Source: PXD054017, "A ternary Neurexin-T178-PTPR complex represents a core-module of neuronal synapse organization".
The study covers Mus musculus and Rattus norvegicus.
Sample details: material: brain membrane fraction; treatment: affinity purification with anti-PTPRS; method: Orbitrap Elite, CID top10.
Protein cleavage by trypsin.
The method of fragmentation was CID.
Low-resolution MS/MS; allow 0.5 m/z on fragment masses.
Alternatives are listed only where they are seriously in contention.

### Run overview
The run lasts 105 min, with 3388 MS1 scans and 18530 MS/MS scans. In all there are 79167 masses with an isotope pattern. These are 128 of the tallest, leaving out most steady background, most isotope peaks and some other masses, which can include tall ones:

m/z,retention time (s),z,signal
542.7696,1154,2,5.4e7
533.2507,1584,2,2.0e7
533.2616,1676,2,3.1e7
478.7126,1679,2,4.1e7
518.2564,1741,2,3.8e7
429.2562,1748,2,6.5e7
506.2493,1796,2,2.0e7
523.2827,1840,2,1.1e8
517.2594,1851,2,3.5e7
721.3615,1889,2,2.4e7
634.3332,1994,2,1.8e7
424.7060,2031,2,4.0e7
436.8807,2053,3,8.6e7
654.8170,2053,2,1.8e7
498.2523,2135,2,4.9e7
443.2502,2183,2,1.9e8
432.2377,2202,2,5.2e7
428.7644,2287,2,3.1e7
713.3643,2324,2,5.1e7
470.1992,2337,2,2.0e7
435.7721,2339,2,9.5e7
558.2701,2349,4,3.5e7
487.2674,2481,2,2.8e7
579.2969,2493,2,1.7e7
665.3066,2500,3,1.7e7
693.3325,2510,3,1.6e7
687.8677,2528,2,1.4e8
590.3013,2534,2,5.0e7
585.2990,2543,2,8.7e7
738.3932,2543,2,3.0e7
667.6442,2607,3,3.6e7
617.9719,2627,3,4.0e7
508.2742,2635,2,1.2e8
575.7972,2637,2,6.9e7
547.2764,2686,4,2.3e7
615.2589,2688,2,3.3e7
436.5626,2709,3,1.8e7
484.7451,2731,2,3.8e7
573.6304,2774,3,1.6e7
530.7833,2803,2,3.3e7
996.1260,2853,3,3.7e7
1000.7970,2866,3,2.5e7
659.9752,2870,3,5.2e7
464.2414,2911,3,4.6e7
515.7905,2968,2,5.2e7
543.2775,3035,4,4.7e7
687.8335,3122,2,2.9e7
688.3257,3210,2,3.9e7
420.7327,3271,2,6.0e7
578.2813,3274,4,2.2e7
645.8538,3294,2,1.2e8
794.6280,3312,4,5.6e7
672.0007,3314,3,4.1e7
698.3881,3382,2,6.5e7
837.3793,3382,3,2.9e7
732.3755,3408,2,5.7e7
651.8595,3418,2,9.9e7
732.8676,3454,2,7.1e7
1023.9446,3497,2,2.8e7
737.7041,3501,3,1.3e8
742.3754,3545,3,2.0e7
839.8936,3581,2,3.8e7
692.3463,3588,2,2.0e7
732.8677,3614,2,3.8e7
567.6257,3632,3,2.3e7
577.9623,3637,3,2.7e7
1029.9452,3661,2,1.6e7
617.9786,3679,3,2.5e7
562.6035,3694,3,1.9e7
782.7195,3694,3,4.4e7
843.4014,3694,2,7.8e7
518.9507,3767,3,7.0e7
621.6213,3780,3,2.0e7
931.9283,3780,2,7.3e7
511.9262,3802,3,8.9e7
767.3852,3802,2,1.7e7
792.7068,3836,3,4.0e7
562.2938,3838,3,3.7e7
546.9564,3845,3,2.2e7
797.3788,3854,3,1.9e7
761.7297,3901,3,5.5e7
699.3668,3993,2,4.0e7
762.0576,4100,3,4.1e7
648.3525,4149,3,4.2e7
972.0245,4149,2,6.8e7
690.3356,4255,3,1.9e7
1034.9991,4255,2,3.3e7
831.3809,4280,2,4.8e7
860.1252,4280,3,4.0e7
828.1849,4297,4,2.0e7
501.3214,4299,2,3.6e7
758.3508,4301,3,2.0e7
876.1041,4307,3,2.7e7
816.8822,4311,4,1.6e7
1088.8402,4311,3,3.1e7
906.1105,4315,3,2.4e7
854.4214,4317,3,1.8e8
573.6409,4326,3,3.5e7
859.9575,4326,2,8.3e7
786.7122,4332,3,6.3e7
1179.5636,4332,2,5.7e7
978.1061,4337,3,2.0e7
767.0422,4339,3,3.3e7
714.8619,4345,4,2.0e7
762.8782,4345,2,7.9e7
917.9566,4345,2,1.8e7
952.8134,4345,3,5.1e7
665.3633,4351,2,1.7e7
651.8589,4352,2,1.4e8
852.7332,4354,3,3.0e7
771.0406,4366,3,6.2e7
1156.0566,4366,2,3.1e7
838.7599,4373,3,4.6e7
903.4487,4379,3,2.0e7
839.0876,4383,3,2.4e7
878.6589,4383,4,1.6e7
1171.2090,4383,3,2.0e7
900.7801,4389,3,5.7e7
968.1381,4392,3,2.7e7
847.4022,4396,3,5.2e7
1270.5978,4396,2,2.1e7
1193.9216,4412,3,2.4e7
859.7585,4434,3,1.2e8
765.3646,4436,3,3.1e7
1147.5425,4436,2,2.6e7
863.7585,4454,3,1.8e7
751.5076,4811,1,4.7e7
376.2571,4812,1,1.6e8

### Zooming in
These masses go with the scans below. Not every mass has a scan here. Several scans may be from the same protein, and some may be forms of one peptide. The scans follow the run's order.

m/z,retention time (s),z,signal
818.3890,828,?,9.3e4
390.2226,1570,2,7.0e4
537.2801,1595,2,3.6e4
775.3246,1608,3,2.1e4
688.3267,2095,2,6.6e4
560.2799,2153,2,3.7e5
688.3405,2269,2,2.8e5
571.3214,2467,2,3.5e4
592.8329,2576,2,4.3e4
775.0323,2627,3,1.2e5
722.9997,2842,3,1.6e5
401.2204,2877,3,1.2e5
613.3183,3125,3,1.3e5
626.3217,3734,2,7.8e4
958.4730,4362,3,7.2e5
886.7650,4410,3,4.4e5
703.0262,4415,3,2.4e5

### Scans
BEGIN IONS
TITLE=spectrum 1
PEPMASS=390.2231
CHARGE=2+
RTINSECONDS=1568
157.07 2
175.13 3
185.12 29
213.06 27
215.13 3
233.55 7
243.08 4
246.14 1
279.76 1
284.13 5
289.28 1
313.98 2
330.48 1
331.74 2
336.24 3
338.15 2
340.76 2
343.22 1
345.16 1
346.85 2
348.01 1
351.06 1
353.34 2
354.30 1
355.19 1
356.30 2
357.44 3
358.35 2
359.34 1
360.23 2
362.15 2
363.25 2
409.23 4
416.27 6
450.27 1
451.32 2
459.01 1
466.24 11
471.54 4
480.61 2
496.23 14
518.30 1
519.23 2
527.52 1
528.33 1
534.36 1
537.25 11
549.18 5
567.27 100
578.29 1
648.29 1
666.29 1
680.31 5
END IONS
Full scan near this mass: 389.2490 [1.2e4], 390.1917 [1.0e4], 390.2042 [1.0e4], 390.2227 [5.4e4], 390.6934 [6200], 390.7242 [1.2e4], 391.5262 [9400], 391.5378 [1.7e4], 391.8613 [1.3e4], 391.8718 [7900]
What it could be:
  VLASYAR, probability 99%
Assigned peaks:
- y1, 175.13
- a2, 185.12
- b2, 213.06
- b3, 284.13
- y3, 409.23
- y4, 496.23
- y5-18, 549.18
- y5, 567.27
- y6, 680.31

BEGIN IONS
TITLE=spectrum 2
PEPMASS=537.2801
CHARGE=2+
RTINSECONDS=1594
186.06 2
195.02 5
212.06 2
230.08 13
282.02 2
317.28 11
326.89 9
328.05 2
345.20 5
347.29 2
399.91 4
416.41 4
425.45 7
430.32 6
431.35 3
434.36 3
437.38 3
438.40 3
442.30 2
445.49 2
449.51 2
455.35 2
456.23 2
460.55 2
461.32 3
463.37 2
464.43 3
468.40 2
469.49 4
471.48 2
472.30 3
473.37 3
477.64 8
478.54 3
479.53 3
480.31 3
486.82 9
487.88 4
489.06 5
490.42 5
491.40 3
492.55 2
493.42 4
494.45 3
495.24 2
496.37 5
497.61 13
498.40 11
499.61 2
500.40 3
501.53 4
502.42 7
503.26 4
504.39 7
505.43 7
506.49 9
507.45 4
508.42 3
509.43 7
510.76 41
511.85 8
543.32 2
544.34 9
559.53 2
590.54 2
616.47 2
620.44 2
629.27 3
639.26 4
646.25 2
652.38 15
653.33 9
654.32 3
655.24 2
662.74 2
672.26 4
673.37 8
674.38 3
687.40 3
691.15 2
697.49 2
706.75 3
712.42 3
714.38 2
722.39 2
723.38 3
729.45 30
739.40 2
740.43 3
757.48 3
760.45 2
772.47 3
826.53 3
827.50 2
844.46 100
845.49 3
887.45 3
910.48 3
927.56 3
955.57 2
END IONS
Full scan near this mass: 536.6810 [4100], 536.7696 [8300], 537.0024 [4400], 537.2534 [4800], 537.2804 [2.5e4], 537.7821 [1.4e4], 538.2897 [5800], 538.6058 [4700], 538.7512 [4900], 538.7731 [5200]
What it could be:
  TQDGQNIGIK, probability 99%
Assigned peaks:
- b2, 230.08
- y3, 317.28
- b3, 345.20
- y4, 430.32
- y9(2+), 486.82
- y5, 544.34
- y7-17, 712.42
- y7, 729.45
- b7-18, 739.40
- y8, 844.46
- y8 M+1, 845.49
- b9-17, 910.48
- b9, 927.56

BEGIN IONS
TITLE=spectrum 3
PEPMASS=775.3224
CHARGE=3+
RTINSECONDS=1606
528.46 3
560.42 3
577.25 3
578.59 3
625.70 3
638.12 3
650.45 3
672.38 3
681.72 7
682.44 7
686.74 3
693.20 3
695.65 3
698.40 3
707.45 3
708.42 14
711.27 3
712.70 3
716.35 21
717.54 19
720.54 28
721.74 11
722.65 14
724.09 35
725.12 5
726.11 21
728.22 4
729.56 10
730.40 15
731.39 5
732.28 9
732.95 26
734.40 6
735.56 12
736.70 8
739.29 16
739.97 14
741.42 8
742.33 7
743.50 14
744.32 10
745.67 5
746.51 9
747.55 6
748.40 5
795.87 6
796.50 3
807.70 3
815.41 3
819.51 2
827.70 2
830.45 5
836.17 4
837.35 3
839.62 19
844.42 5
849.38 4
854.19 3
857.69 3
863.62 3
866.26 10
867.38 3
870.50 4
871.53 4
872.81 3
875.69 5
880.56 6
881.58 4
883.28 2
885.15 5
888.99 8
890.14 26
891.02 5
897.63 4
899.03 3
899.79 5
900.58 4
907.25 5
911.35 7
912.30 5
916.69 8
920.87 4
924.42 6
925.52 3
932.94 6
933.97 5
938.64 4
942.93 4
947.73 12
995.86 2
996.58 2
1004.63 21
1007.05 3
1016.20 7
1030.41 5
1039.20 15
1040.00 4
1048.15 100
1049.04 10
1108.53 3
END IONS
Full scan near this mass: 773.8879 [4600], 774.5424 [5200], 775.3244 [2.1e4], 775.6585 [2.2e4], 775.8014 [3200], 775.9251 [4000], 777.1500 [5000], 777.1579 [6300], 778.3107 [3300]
What it could be:
  TQSNDTSLDSGVDM(+15.99)NEHQSSR, probability 99%
Assigned peaks:
- b7-18, 716.35
- y13(2+), 739.29
- y6, 743.50
- y15(2+), 839.62
- y16(2+), 890.14
- y17(2+), 947.73
- y8 or y18(2+), 1004.63
- y19-18(2+), 1039.20
- y19(2+), 1048.15

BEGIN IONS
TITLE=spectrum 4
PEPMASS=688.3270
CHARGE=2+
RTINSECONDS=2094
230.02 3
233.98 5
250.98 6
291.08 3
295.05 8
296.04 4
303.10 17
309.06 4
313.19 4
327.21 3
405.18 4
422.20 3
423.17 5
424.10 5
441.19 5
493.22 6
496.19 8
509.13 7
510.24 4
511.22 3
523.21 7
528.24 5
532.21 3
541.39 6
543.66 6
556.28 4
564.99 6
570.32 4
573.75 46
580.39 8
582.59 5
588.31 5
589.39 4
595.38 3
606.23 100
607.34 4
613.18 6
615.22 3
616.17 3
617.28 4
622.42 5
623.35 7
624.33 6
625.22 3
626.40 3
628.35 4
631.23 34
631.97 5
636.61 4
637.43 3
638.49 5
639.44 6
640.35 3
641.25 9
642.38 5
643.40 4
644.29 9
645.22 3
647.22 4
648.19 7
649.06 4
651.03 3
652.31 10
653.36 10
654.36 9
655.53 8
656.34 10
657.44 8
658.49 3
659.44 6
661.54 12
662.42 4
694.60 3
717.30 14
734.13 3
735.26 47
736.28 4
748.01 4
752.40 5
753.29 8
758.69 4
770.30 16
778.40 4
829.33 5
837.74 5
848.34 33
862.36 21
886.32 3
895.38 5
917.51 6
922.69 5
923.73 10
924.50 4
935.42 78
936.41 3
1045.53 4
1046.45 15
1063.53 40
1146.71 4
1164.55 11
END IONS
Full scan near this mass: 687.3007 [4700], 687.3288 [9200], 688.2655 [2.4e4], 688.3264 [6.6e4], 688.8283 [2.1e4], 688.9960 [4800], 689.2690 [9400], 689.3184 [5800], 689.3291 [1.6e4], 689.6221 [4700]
What it could be:
  NPTQSLEPSMGSK, probability 99%
Assigned peaks:
- y3, 291.08
- b3-18, 295.05
- b3, 313.19
- y4-17, 405.18
- y4, 422.20
- b4-18, 423.17
- b4-17, 424.10
- b4, 441.19
- y5, 509.13
- b5, 528.24
- y11-18(2+), 573.75
- y6-18, 588.31
- y6, 606.23
- y6 M+1, 607.34
- b6-18, 623.35
- y12(2+), 631.23
- b6, 641.25
- b6 M+1, 642.38
- y7-18, 717.30
- y7, 735.26
- y7 M+1, 736.28
- b7-18, 752.40
- b7-17, 753.29
- b7, 770.30
- y8, 848.34
- y9, 935.42
- y10-18, 1045.53
- y10-17, 1046.45
- y10, 1063.53
- y11, 1164.55

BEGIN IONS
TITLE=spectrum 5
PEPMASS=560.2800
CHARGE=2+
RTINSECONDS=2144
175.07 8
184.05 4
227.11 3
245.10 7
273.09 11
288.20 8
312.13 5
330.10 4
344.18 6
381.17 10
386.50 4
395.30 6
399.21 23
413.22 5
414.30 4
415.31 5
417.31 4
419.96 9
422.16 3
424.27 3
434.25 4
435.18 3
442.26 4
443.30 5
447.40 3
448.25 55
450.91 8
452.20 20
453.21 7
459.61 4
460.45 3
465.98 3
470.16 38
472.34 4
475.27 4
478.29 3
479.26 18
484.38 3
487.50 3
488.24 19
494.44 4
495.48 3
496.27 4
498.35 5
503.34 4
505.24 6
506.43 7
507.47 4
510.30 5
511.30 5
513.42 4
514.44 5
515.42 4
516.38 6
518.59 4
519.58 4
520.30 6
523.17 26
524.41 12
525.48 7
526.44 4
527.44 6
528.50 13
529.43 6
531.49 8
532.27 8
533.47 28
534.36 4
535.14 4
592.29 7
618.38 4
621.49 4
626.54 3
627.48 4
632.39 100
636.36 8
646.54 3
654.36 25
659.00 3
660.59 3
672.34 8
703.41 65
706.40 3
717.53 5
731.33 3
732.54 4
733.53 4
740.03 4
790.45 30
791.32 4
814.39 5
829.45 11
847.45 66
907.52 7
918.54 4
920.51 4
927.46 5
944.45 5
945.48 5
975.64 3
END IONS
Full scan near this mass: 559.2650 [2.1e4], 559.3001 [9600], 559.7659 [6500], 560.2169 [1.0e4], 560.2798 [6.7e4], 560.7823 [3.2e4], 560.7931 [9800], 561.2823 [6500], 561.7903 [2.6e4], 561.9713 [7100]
What it could be:
  GSGAGSAALC(+57.02)LR, probability 99%
Assigned peaks:
- y1, 175.07
- b3-18, 184.05
- a4, 245.10
- b4, 273.09
- y2, 288.20
- b5-18, 312.13
- b5, 330.10
- b6-18, 399.21
- y3, 448.25
- b7-18, 470.16
- y10-18(2+), 479.26
- b7, 488.24
- y5, 632.39
- b9-18, 654.36
- b9, 672.34
- y6, 703.41
- y7, 790.45
- y7 M+1, 791.32
- b10-18, 814.39
- y8-18, 829.45
- y8, 847.45
- y9, 918.54
- b11-18, 927.46

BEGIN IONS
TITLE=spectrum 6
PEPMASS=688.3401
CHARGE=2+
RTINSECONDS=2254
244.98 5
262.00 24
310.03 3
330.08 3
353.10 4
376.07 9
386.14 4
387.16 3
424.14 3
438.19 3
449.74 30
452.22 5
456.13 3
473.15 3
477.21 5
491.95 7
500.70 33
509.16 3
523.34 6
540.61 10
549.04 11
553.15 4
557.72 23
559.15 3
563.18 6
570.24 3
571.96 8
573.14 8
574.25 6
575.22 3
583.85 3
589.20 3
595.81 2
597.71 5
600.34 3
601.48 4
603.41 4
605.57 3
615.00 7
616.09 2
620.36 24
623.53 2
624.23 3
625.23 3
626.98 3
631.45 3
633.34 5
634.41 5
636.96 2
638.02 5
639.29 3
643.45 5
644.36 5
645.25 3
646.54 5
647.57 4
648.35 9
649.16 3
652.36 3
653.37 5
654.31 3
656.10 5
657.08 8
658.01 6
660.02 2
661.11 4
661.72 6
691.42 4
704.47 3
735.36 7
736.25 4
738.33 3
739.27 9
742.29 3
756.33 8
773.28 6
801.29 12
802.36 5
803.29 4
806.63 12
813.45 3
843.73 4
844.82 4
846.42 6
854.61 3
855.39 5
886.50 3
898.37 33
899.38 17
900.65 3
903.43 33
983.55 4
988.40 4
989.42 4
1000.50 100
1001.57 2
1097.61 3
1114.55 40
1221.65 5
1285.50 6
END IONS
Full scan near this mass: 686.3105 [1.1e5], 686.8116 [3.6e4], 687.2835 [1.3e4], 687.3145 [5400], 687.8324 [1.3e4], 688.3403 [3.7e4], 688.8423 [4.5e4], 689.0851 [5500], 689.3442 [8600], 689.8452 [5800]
What it could be:
  LSEFPPASQADGR picked at isotope +1, probability 30%
Assigned peaks:
- y9(2+), 449.74
- b4, 477.21
- y6, 633.34
- b6-18, 653.37
- b6-18 M+1, 654.31
- y7, 704.47
- b7, 742.29
- y8, 801.29
- y8 M+1, 802.36
- y9, 898.37
- y9 M+1, 899.38

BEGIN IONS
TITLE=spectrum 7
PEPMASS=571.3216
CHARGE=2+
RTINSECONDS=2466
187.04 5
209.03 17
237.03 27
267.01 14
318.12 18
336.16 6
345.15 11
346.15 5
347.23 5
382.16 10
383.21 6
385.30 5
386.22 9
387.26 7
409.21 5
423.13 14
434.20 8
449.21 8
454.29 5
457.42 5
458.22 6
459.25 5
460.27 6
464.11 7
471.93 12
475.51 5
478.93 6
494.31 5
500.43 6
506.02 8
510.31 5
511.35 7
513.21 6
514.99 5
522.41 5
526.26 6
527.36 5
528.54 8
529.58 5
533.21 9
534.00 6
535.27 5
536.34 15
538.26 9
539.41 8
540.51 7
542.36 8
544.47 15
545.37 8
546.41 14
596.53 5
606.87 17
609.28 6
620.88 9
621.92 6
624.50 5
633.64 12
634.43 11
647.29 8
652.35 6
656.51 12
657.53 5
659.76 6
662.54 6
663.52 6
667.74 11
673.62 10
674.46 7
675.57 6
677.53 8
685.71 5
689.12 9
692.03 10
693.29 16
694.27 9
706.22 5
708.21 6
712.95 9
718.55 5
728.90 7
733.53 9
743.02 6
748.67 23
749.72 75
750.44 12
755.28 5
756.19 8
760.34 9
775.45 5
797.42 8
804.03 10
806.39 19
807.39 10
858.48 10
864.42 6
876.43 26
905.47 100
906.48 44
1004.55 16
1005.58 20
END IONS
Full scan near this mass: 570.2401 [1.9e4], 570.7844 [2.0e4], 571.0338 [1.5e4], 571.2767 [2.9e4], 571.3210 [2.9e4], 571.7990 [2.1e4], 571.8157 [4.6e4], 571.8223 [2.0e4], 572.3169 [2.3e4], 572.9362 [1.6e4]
What it could be:
  HVVLC(+57.02)VSSLK, probability 99%
Assigned peaks:
- a2, 209.03
- b2, 237.03
- b3-18, 318.12
- b3, 336.16
- y4, 434.20
- b4, 449.21
- y5, 533.21
- b5, 609.28
- y6, 693.29
- y6 M+1, 694.27
- y7, 806.39
- y7 M+1, 807.39
- b8-18, 864.42
- y8, 905.47
- y8 M+1, 906.48
- y9, 1004.55

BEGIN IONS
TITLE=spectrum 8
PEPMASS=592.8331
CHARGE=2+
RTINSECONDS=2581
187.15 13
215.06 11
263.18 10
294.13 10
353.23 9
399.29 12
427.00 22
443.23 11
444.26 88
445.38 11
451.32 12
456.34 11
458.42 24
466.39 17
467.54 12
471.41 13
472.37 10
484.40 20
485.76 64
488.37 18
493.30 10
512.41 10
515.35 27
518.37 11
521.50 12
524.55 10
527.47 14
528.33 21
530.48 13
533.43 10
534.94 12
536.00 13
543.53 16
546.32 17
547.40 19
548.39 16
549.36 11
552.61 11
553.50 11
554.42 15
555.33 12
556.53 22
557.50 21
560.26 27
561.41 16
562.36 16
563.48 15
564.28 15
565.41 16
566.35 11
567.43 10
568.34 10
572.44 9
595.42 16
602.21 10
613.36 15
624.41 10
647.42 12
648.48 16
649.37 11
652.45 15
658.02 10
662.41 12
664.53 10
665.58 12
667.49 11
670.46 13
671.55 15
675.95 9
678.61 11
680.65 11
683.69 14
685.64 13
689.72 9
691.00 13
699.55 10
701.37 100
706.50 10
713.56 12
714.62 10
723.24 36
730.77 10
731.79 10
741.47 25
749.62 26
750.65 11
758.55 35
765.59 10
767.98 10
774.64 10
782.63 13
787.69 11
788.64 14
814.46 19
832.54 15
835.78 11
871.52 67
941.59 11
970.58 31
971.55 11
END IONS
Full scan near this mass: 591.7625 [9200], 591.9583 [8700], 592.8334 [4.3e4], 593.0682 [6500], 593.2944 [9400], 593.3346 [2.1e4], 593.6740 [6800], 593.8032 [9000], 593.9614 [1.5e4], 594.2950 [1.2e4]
What it could be:
  TLVGLEGAPATR, probability 99%
Assigned peaks:
- a2, 187.15
- b4-18, 353.23
- y4, 444.26
- y4 M+1, 445.38
- a5, 456.34
- b5-18, 466.39
- b5, 484.40
- y10(2+), 485.76
- y5, 515.35
- y6, 572.44
- b6-18, 595.42
- b6, 613.36
- b7-18, 652.45
- b7, 670.46
- y7, 701.37
- b8, 741.47
- y8, 814.46
- y9, 871.52
- y10, 970.58
- y10 M+1, 971.55

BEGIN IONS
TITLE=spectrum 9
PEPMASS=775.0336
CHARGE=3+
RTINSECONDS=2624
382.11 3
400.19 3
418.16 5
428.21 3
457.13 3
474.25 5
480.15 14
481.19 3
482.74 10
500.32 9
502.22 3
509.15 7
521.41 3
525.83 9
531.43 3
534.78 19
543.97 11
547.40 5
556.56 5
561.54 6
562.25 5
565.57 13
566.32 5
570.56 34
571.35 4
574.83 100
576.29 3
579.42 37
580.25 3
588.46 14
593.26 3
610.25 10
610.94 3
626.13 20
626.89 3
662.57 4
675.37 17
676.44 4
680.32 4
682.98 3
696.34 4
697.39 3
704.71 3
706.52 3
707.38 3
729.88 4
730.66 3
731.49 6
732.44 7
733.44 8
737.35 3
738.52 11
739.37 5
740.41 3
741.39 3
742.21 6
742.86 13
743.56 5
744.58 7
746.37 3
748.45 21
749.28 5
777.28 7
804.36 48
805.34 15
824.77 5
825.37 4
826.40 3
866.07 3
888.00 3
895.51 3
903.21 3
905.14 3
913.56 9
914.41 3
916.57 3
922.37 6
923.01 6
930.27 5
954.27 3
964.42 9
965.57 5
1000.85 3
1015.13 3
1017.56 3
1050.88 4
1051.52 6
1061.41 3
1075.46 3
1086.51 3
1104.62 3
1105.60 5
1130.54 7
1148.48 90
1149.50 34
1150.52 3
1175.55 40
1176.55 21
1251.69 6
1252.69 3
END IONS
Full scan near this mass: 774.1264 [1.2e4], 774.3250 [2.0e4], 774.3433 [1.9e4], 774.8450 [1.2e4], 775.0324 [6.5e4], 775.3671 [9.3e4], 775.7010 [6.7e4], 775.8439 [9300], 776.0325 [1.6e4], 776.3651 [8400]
What it could be:
  RLNYQTPGSSAPSC(+57.02)PNISSMR, probability 99%
Assigned peaks:
- y4, 480.15
- y4 M+1, 481.19
- y8(2+), 482.74
- b10-18(2+), 543.97
- y10(2+), 574.83
- y5-17, 576.29
- b11-18(2+), 579.42
- b11(2+), 588.46
- y5, 593.26
- y11(2+), 610.25
- b5, 675.37
- b5 M+1, 676.44
- b13(2+), 680.32
- y6, 707.38
- a6, 748.45
- y7, 804.36
- y7 M+1, 805.34
- b17-18(2+), 913.56
- y8, 964.42
- y8 M+1, 965.57
- b9, 1017.56
- y9, 1051.52
- y10, 1148.48
- y10 M+1, 1149.50
- b11, 1175.55
- b11 M+1, 1176.55

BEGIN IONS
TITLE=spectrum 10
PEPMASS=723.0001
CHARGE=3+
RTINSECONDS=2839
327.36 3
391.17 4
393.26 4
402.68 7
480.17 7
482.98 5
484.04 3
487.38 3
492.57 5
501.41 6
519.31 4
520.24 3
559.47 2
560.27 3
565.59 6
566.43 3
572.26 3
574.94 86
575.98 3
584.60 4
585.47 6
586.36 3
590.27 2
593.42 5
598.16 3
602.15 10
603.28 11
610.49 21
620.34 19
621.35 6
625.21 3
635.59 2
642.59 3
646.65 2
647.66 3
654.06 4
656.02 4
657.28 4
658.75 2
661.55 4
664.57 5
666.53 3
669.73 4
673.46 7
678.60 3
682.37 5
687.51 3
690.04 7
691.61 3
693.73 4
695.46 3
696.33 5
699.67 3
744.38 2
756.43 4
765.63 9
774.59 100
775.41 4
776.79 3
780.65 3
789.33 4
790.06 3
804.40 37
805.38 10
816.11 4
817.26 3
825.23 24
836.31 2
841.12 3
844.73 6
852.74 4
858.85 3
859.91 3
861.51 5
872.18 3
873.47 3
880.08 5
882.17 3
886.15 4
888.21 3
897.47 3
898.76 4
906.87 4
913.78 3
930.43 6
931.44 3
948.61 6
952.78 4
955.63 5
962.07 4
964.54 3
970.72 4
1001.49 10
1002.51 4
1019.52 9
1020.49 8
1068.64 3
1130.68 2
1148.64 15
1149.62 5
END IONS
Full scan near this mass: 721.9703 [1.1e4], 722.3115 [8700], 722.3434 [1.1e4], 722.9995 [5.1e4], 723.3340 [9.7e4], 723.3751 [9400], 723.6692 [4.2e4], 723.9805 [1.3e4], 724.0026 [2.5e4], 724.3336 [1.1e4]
Against scan 9, the neutral mass is about 156.10 Da lighter. Shared peaks include that scan's y4, y7, y8, y10, y10(2+) and y11(2+). Moved by the same mass: scan 9's b5 to 519.31 (b4 here), b9 to 861.51 (b8 here), b11 to 1019.52 (b10 here).
What it could be:
  LNYQTPGSSAPSC(+57.02)PNISSMR, probability 99%
Assigned peaks:
- b3, 391.17
- y3, 393.26
- y4, 480.17
- b4, 519.31
- y10(2+), 574.94
- b5-17, 603.28
- y11(2+), 610.49
- b5, 620.34
- b5 M+1, 621.35
- y15-18(2+), 765.63
- y15(2+), 774.59
- y7, 804.40
- y7 M+1, 805.38
- y16(2+), 825.23
- b8, 861.51
- b9, 948.61
- y8, 964.54
- b10-18, 1001.49
- b10-18 M+1, 1002.51
- b10, 1019.52
- y10, 1148.64
- y10 M+1, 1149.62

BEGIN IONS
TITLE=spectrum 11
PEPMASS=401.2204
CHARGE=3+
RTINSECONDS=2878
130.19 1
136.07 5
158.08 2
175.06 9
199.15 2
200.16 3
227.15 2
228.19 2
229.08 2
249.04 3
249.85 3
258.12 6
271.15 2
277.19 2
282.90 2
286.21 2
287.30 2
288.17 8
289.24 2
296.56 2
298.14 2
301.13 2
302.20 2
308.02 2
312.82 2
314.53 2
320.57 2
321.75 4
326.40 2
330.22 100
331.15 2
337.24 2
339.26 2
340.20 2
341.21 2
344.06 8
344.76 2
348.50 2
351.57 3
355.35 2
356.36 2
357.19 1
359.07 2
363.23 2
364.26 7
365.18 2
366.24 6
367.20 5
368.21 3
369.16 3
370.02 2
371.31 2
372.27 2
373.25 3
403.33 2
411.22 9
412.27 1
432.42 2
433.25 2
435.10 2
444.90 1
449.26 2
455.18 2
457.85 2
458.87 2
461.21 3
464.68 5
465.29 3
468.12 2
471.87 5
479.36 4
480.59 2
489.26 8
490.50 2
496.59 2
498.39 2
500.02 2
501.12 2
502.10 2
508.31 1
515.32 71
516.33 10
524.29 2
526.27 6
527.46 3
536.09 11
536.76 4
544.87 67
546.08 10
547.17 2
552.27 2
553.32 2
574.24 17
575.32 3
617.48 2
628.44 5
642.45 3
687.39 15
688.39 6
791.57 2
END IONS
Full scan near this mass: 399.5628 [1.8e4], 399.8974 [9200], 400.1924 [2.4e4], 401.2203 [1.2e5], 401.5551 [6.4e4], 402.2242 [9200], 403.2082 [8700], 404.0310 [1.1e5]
What it could be:
  LC(+57.02)HYILNLR, probability 99%
Assigned peaks:
- immonium Y, 136.07
- y1, 175.06
- y4(2+), 258.12
- y2-17, 271.15
- y2, 288.17
- b5(2+), 344.06
- b3, 411.22
- b3 M+1, 412.27
- y4, 515.32
- y4 M+1, 516.33
- y8(2+), 544.87
- b4, 574.24
- b4 M+1, 575.32
- y5, 628.44
- b5, 687.39
- b5 M+1, 688.39

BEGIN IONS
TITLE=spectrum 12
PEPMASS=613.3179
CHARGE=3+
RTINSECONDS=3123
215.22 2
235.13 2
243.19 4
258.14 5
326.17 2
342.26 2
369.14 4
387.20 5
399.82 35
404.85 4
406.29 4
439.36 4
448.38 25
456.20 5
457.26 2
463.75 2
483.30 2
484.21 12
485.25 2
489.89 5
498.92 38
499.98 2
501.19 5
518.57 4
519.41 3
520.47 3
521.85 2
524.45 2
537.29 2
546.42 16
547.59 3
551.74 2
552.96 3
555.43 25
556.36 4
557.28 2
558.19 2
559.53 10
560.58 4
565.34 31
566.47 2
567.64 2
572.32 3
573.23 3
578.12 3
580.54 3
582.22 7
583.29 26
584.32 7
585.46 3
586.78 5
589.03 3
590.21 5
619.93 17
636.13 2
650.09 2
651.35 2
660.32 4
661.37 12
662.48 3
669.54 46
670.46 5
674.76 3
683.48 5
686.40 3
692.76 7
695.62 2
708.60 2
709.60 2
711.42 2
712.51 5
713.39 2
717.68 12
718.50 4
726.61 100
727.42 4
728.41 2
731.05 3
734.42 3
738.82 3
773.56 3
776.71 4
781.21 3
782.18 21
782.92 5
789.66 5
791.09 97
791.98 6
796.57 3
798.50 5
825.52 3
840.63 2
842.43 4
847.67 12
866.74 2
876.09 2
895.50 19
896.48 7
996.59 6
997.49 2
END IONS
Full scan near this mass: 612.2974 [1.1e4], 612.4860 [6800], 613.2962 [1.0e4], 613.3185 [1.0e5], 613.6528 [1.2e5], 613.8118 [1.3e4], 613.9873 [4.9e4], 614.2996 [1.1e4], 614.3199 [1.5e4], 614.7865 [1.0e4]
What it could be:
  SGLENVELTPHAAIC(+57.02)VK, probability 99%
Assigned peaks:
- b3, 258.14
- b4, 387.20
- y7(2+), 399.82
- y3, 406.29
- y8(2+), 448.38
- b5-17, 484.21
- b5-17 M+1, 485.25
- y9(2+), 498.92
- y10-18(2+), 546.42
- y10(2+), 555.43
- y15-18(3+), 559.53
- y15(3+), 565.34
- b6-17, 583.29
- b6-17 M+1, 584.32
- y11(2+), 619.93
- y6, 661.37
- y6 M+1, 662.48
- y12(2+), 669.54
- y13(2+), 726.61
- y14-18(2+), 782.18
- y14(2+), 791.09
- y7, 798.50
- b8, 842.43
- y15(2+), 847.67
- y8, 895.50
- y8 M+1, 896.48
- y9, 996.59
- y9 M+1, 997.49

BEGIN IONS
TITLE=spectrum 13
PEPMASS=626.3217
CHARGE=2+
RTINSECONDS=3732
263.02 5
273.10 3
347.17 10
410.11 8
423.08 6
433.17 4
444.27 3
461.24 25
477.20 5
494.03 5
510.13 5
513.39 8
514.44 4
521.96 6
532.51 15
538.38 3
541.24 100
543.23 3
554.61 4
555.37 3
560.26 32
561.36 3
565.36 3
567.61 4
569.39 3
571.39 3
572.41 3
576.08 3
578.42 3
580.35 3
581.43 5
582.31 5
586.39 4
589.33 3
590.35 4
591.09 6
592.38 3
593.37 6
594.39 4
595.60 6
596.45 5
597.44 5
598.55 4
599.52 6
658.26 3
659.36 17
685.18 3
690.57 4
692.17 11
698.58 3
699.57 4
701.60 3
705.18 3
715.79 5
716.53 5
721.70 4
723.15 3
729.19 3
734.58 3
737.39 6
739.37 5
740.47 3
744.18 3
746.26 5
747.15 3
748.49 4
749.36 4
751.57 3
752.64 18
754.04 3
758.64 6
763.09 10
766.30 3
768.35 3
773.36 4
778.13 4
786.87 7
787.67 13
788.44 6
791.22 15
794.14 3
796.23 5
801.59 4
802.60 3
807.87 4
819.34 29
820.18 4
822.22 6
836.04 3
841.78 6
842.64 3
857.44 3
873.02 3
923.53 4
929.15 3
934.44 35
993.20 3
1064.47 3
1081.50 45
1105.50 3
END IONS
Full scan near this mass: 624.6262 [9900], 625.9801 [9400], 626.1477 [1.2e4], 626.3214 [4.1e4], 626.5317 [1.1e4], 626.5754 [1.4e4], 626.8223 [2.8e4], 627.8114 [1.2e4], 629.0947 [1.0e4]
What it could be:
  AVFDC(+57.02)VVNSLK, probability 99%
Assigned peaks:
- y3, 347.17
- b4, 433.17
- y4, 461.24
- y9-18(2+), 532.51
- y9(2+), 541.24
- y5-17, 543.23
- y5, 560.26
- y5 M+1, 561.36
- y6, 659.36
- b6, 692.17
- b7-18, 773.36
- b7, 791.22
- y7, 819.34
- y7 M+1, 820.18
- y8, 934.44
- y9-17, 1064.47
- y9, 1081.50
- b10, 1105.50

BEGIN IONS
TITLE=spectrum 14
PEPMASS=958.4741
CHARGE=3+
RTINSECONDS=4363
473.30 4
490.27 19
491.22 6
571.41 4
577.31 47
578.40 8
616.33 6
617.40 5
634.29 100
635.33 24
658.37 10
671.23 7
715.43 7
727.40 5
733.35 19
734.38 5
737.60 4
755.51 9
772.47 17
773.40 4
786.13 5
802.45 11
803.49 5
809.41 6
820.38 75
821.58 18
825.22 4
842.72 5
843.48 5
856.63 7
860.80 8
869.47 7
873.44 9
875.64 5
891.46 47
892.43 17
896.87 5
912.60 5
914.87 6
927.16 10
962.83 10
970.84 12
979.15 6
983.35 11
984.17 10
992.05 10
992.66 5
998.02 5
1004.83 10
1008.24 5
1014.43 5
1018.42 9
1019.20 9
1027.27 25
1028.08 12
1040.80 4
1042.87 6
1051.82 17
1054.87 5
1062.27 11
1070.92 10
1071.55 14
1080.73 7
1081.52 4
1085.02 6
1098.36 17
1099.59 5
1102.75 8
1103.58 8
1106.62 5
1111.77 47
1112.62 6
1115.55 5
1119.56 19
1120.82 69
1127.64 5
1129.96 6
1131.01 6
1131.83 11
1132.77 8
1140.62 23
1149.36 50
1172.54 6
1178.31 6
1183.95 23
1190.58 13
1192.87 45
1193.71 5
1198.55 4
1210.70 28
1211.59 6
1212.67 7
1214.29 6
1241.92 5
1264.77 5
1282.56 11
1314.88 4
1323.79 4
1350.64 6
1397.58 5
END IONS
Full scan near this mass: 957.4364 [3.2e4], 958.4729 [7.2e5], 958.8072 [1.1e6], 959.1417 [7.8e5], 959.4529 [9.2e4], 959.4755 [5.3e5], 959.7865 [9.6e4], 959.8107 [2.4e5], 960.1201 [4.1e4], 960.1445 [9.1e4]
What it could be:
  SKTDLLNPEEAEDQLADIASVGSPFAR, probability 99%
Assigned peaks:
- y4, 490.27
- y4 M+1, 491.22
- y5, 577.31
- y5 M+1, 578.40
- y6-18, 616.33
- y6, 634.29
- y6 M+1, 635.33
- b6, 658.37
- y7, 733.35
- y7 M+1, 734.38
- b7, 772.47
- b7 M+1, 773.40
- y8-18, 802.45
- y8-18 M+1, 803.49
- y8, 820.38
- y8 M+1, 821.58
- b8, 869.47
- y9-18, 873.44
- y9, 891.46
- y9 M+1, 892.43
- b18(2+), 992.05
- b19-18(2+), 1018.42
- y20(2+), 1051.82
- b20(2+), 1070.92
- b21-18(2+), 1111.77
- y11, 1119.56
- b21(2+), 1120.82
- b10, 1127.64
- b22(2+), 1149.36
- y12-18, 1172.54
- y12, 1190.58
- b23(2+), 1192.87
- b11, 1198.55

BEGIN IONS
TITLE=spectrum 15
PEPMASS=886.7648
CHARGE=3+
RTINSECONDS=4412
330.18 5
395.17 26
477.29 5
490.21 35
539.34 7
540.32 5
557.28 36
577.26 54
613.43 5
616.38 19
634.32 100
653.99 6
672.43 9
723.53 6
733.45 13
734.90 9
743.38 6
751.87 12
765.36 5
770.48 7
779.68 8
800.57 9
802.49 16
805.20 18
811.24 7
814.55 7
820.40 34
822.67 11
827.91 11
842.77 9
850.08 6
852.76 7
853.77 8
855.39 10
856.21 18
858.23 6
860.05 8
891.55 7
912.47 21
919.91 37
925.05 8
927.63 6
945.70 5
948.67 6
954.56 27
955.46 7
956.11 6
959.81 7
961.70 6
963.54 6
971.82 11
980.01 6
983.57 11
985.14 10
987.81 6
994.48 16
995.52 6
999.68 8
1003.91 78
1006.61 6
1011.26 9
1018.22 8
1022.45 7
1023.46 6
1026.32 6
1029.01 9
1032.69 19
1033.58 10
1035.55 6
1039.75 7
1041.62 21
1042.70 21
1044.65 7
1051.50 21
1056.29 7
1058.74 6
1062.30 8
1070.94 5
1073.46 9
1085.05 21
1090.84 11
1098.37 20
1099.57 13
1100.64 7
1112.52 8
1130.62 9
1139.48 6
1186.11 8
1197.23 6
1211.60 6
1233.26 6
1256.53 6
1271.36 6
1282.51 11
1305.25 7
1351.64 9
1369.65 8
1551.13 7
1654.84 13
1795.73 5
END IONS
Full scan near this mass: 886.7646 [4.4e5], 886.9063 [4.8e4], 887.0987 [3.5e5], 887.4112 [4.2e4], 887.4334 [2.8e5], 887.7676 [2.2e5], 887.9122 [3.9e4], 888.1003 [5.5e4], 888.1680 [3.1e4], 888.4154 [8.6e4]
Relative to scan 14, this peptide measures about 215.13 Da lighter. The peaks in common include scan 14's y4, y5, y6, y7, y8, y9 and y20(2+). Moved by the same mass, divided by the ion's charge: that scan's b7 to 557.28 (b5 here), b10 to 912.47 (b8 here), b11 to 983.57 (b9 here), b20(2+) to 963.54 (b18(2+) here), b22(2+) to 1041.62 (b20(2+) here).
What it could be:
  TDLLNPEEAEDQLADIASVGSPFAR, probability 99%
Assigned peaks:
- b3, 330.18
- y4, 490.21
- b5-18, 539.34
- b5, 557.28
- y5, 577.26
- y6-18, 616.38
- y6, 634.32
- y7, 733.45
- b13(2+), 734.90
- b14(2+), 770.48
- y8-18, 802.49
- y8, 820.40
- b15(2+), 827.91
- y9, 891.55
- b8, 912.47
- b17(2+), 919.91
- b18-18(2+), 954.56
- b18(2+), 963.54
- b9, 983.57
- b19-18(2+), 1003.91
- b20-18(2+), 1032.69
- b20(2+), 1041.62
- y20-18(2+), 1042.70
- y20(2+), 1051.50
- b21(2+), 1085.05
- b10, 1112.52
- b15, 1654.84

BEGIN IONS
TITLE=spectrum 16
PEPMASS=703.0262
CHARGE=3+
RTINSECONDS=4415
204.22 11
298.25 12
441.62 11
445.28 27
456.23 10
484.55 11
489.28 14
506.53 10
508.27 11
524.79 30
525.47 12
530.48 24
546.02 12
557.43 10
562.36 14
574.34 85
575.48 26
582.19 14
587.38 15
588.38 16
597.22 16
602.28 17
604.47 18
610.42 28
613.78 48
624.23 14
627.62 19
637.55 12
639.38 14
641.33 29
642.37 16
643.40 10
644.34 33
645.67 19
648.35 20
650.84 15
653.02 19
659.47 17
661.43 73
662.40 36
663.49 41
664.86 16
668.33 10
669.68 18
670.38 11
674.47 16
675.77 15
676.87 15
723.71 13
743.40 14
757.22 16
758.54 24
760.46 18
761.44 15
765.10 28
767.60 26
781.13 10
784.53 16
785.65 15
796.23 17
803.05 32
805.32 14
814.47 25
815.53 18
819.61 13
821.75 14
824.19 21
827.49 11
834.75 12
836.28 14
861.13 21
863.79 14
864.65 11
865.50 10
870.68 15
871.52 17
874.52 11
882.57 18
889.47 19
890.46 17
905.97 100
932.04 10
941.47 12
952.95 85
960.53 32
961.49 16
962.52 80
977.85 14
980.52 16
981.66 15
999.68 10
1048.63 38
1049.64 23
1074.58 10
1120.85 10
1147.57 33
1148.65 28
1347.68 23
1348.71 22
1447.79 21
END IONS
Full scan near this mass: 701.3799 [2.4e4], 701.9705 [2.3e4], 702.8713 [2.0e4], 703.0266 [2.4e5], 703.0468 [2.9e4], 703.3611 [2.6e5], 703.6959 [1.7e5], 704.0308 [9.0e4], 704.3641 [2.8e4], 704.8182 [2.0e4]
What it could be:
  ALIYGGEMAAAVAEVSEQLGK, probability 99%
Assigned peaks:
- y2, 204.22
- b3, 298.25
- y4, 445.28
- b10(2+), 489.28
- b11(2+), 524.79
- y10(2+), 530.48
- y5, 574.34
- y5 M+1, 575.48
- y6-17, 644.34
- y6, 661.43
- y6 M+1, 662.40
- b14(2+), 674.47
- y7-17, 743.40
- y7, 760.46
- b16(2+), 767.60
- y17(2+), 824.19
- y8-18, 871.52
- y8, 889.47
- b19(2+), 952.95
- y9, 960.53
- y9 M+1, 961.49
- b11, 1048.63
- b11 M+1, 1049.64
- b12, 1147.57
- b12 M+1, 1148.65
- b14, 1347.68
- b14 M+1, 1348.71

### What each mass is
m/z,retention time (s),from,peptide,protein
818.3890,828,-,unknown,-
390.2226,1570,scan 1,VLASYAR,Slc27a1
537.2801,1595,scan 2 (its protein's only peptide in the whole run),TQDGQNIGIK,Neto2 (rests on one peptide)
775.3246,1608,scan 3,TQSNDTSLDSGVDM(+15.99)NEHQSSR,Fam171b
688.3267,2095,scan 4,NPTQSLEPSMGSK,Fam171b
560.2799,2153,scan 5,GSGAGSAALC(+57.02)LR,Xkr4
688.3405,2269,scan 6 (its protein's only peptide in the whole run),LSEFPPASQADGR picked at isotope +1 (only a guess),"Slc24a2 (or a close relative), if the peptide is right (rests on one peptide)"
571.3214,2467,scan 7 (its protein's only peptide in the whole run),HVVLC(+57.02)VSSLK,Kcnt1 (or a close relative) (rests on one peptide)
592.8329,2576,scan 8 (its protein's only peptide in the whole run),TLVGLEGAPATR,Tmem151b (rests on one peptide)
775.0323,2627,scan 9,RLNYQTPGSSAPSC(+57.02)PNISSMR,Ptprf
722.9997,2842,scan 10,LNYQTPGSSAPSC(+57.02)PNISSMR,Ptprf
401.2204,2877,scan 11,LC(+57.02)HYILNLR,Cacna1a
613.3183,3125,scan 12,SGLENVELTPHAAIC(+57.02)VK,Fam171b
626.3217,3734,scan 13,AVFDC(+57.02)VVNSLK,Cacna1a (or a close relative)
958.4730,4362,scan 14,SKTDLLNPEEAEDQLADIASVGSPFAR,Cacna1a
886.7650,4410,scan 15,TDLLNPEEAEDQLADIASVGSPFAR,Cacna1a
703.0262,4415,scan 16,ALIYGGEMAAAVAEVSEQLGK,Slc27a1

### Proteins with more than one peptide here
- Scans 1 and 16: 2 peptides of Long-chain fatty acid transport protein 1 (Slc27a1, Q60714, Mus musculus). These scans cover residues 178-198 and 575-581 of its 646 residues.
- Scans 3, 4 and 12: 3 peptides of Protein FAM171B (Fam171b, Q14CH0, Mus musculus). These scans cover residues 241-257, 479-491 and 696-716 of its 825 residues.
- Scans 9 and 10: 2 peptides of Receptor-type tyrosine-protein phosphatase F (Ptprf, A0A0G2JT62, Rattus norvegicus). These scans cover residues 1318-1338 of its 1918 residues.
- Scans 11, 13, 14 and 15: 4 peptides of Voltage-dependent P/Q-type calcium channel subunit alpha-1A (Cacna1a, P97445, Mus musculus). These scans cover residues 431-457, 1187-1195 and 1316-1326 of its 2368 residues. 1 of the peptides could also come from a close relative.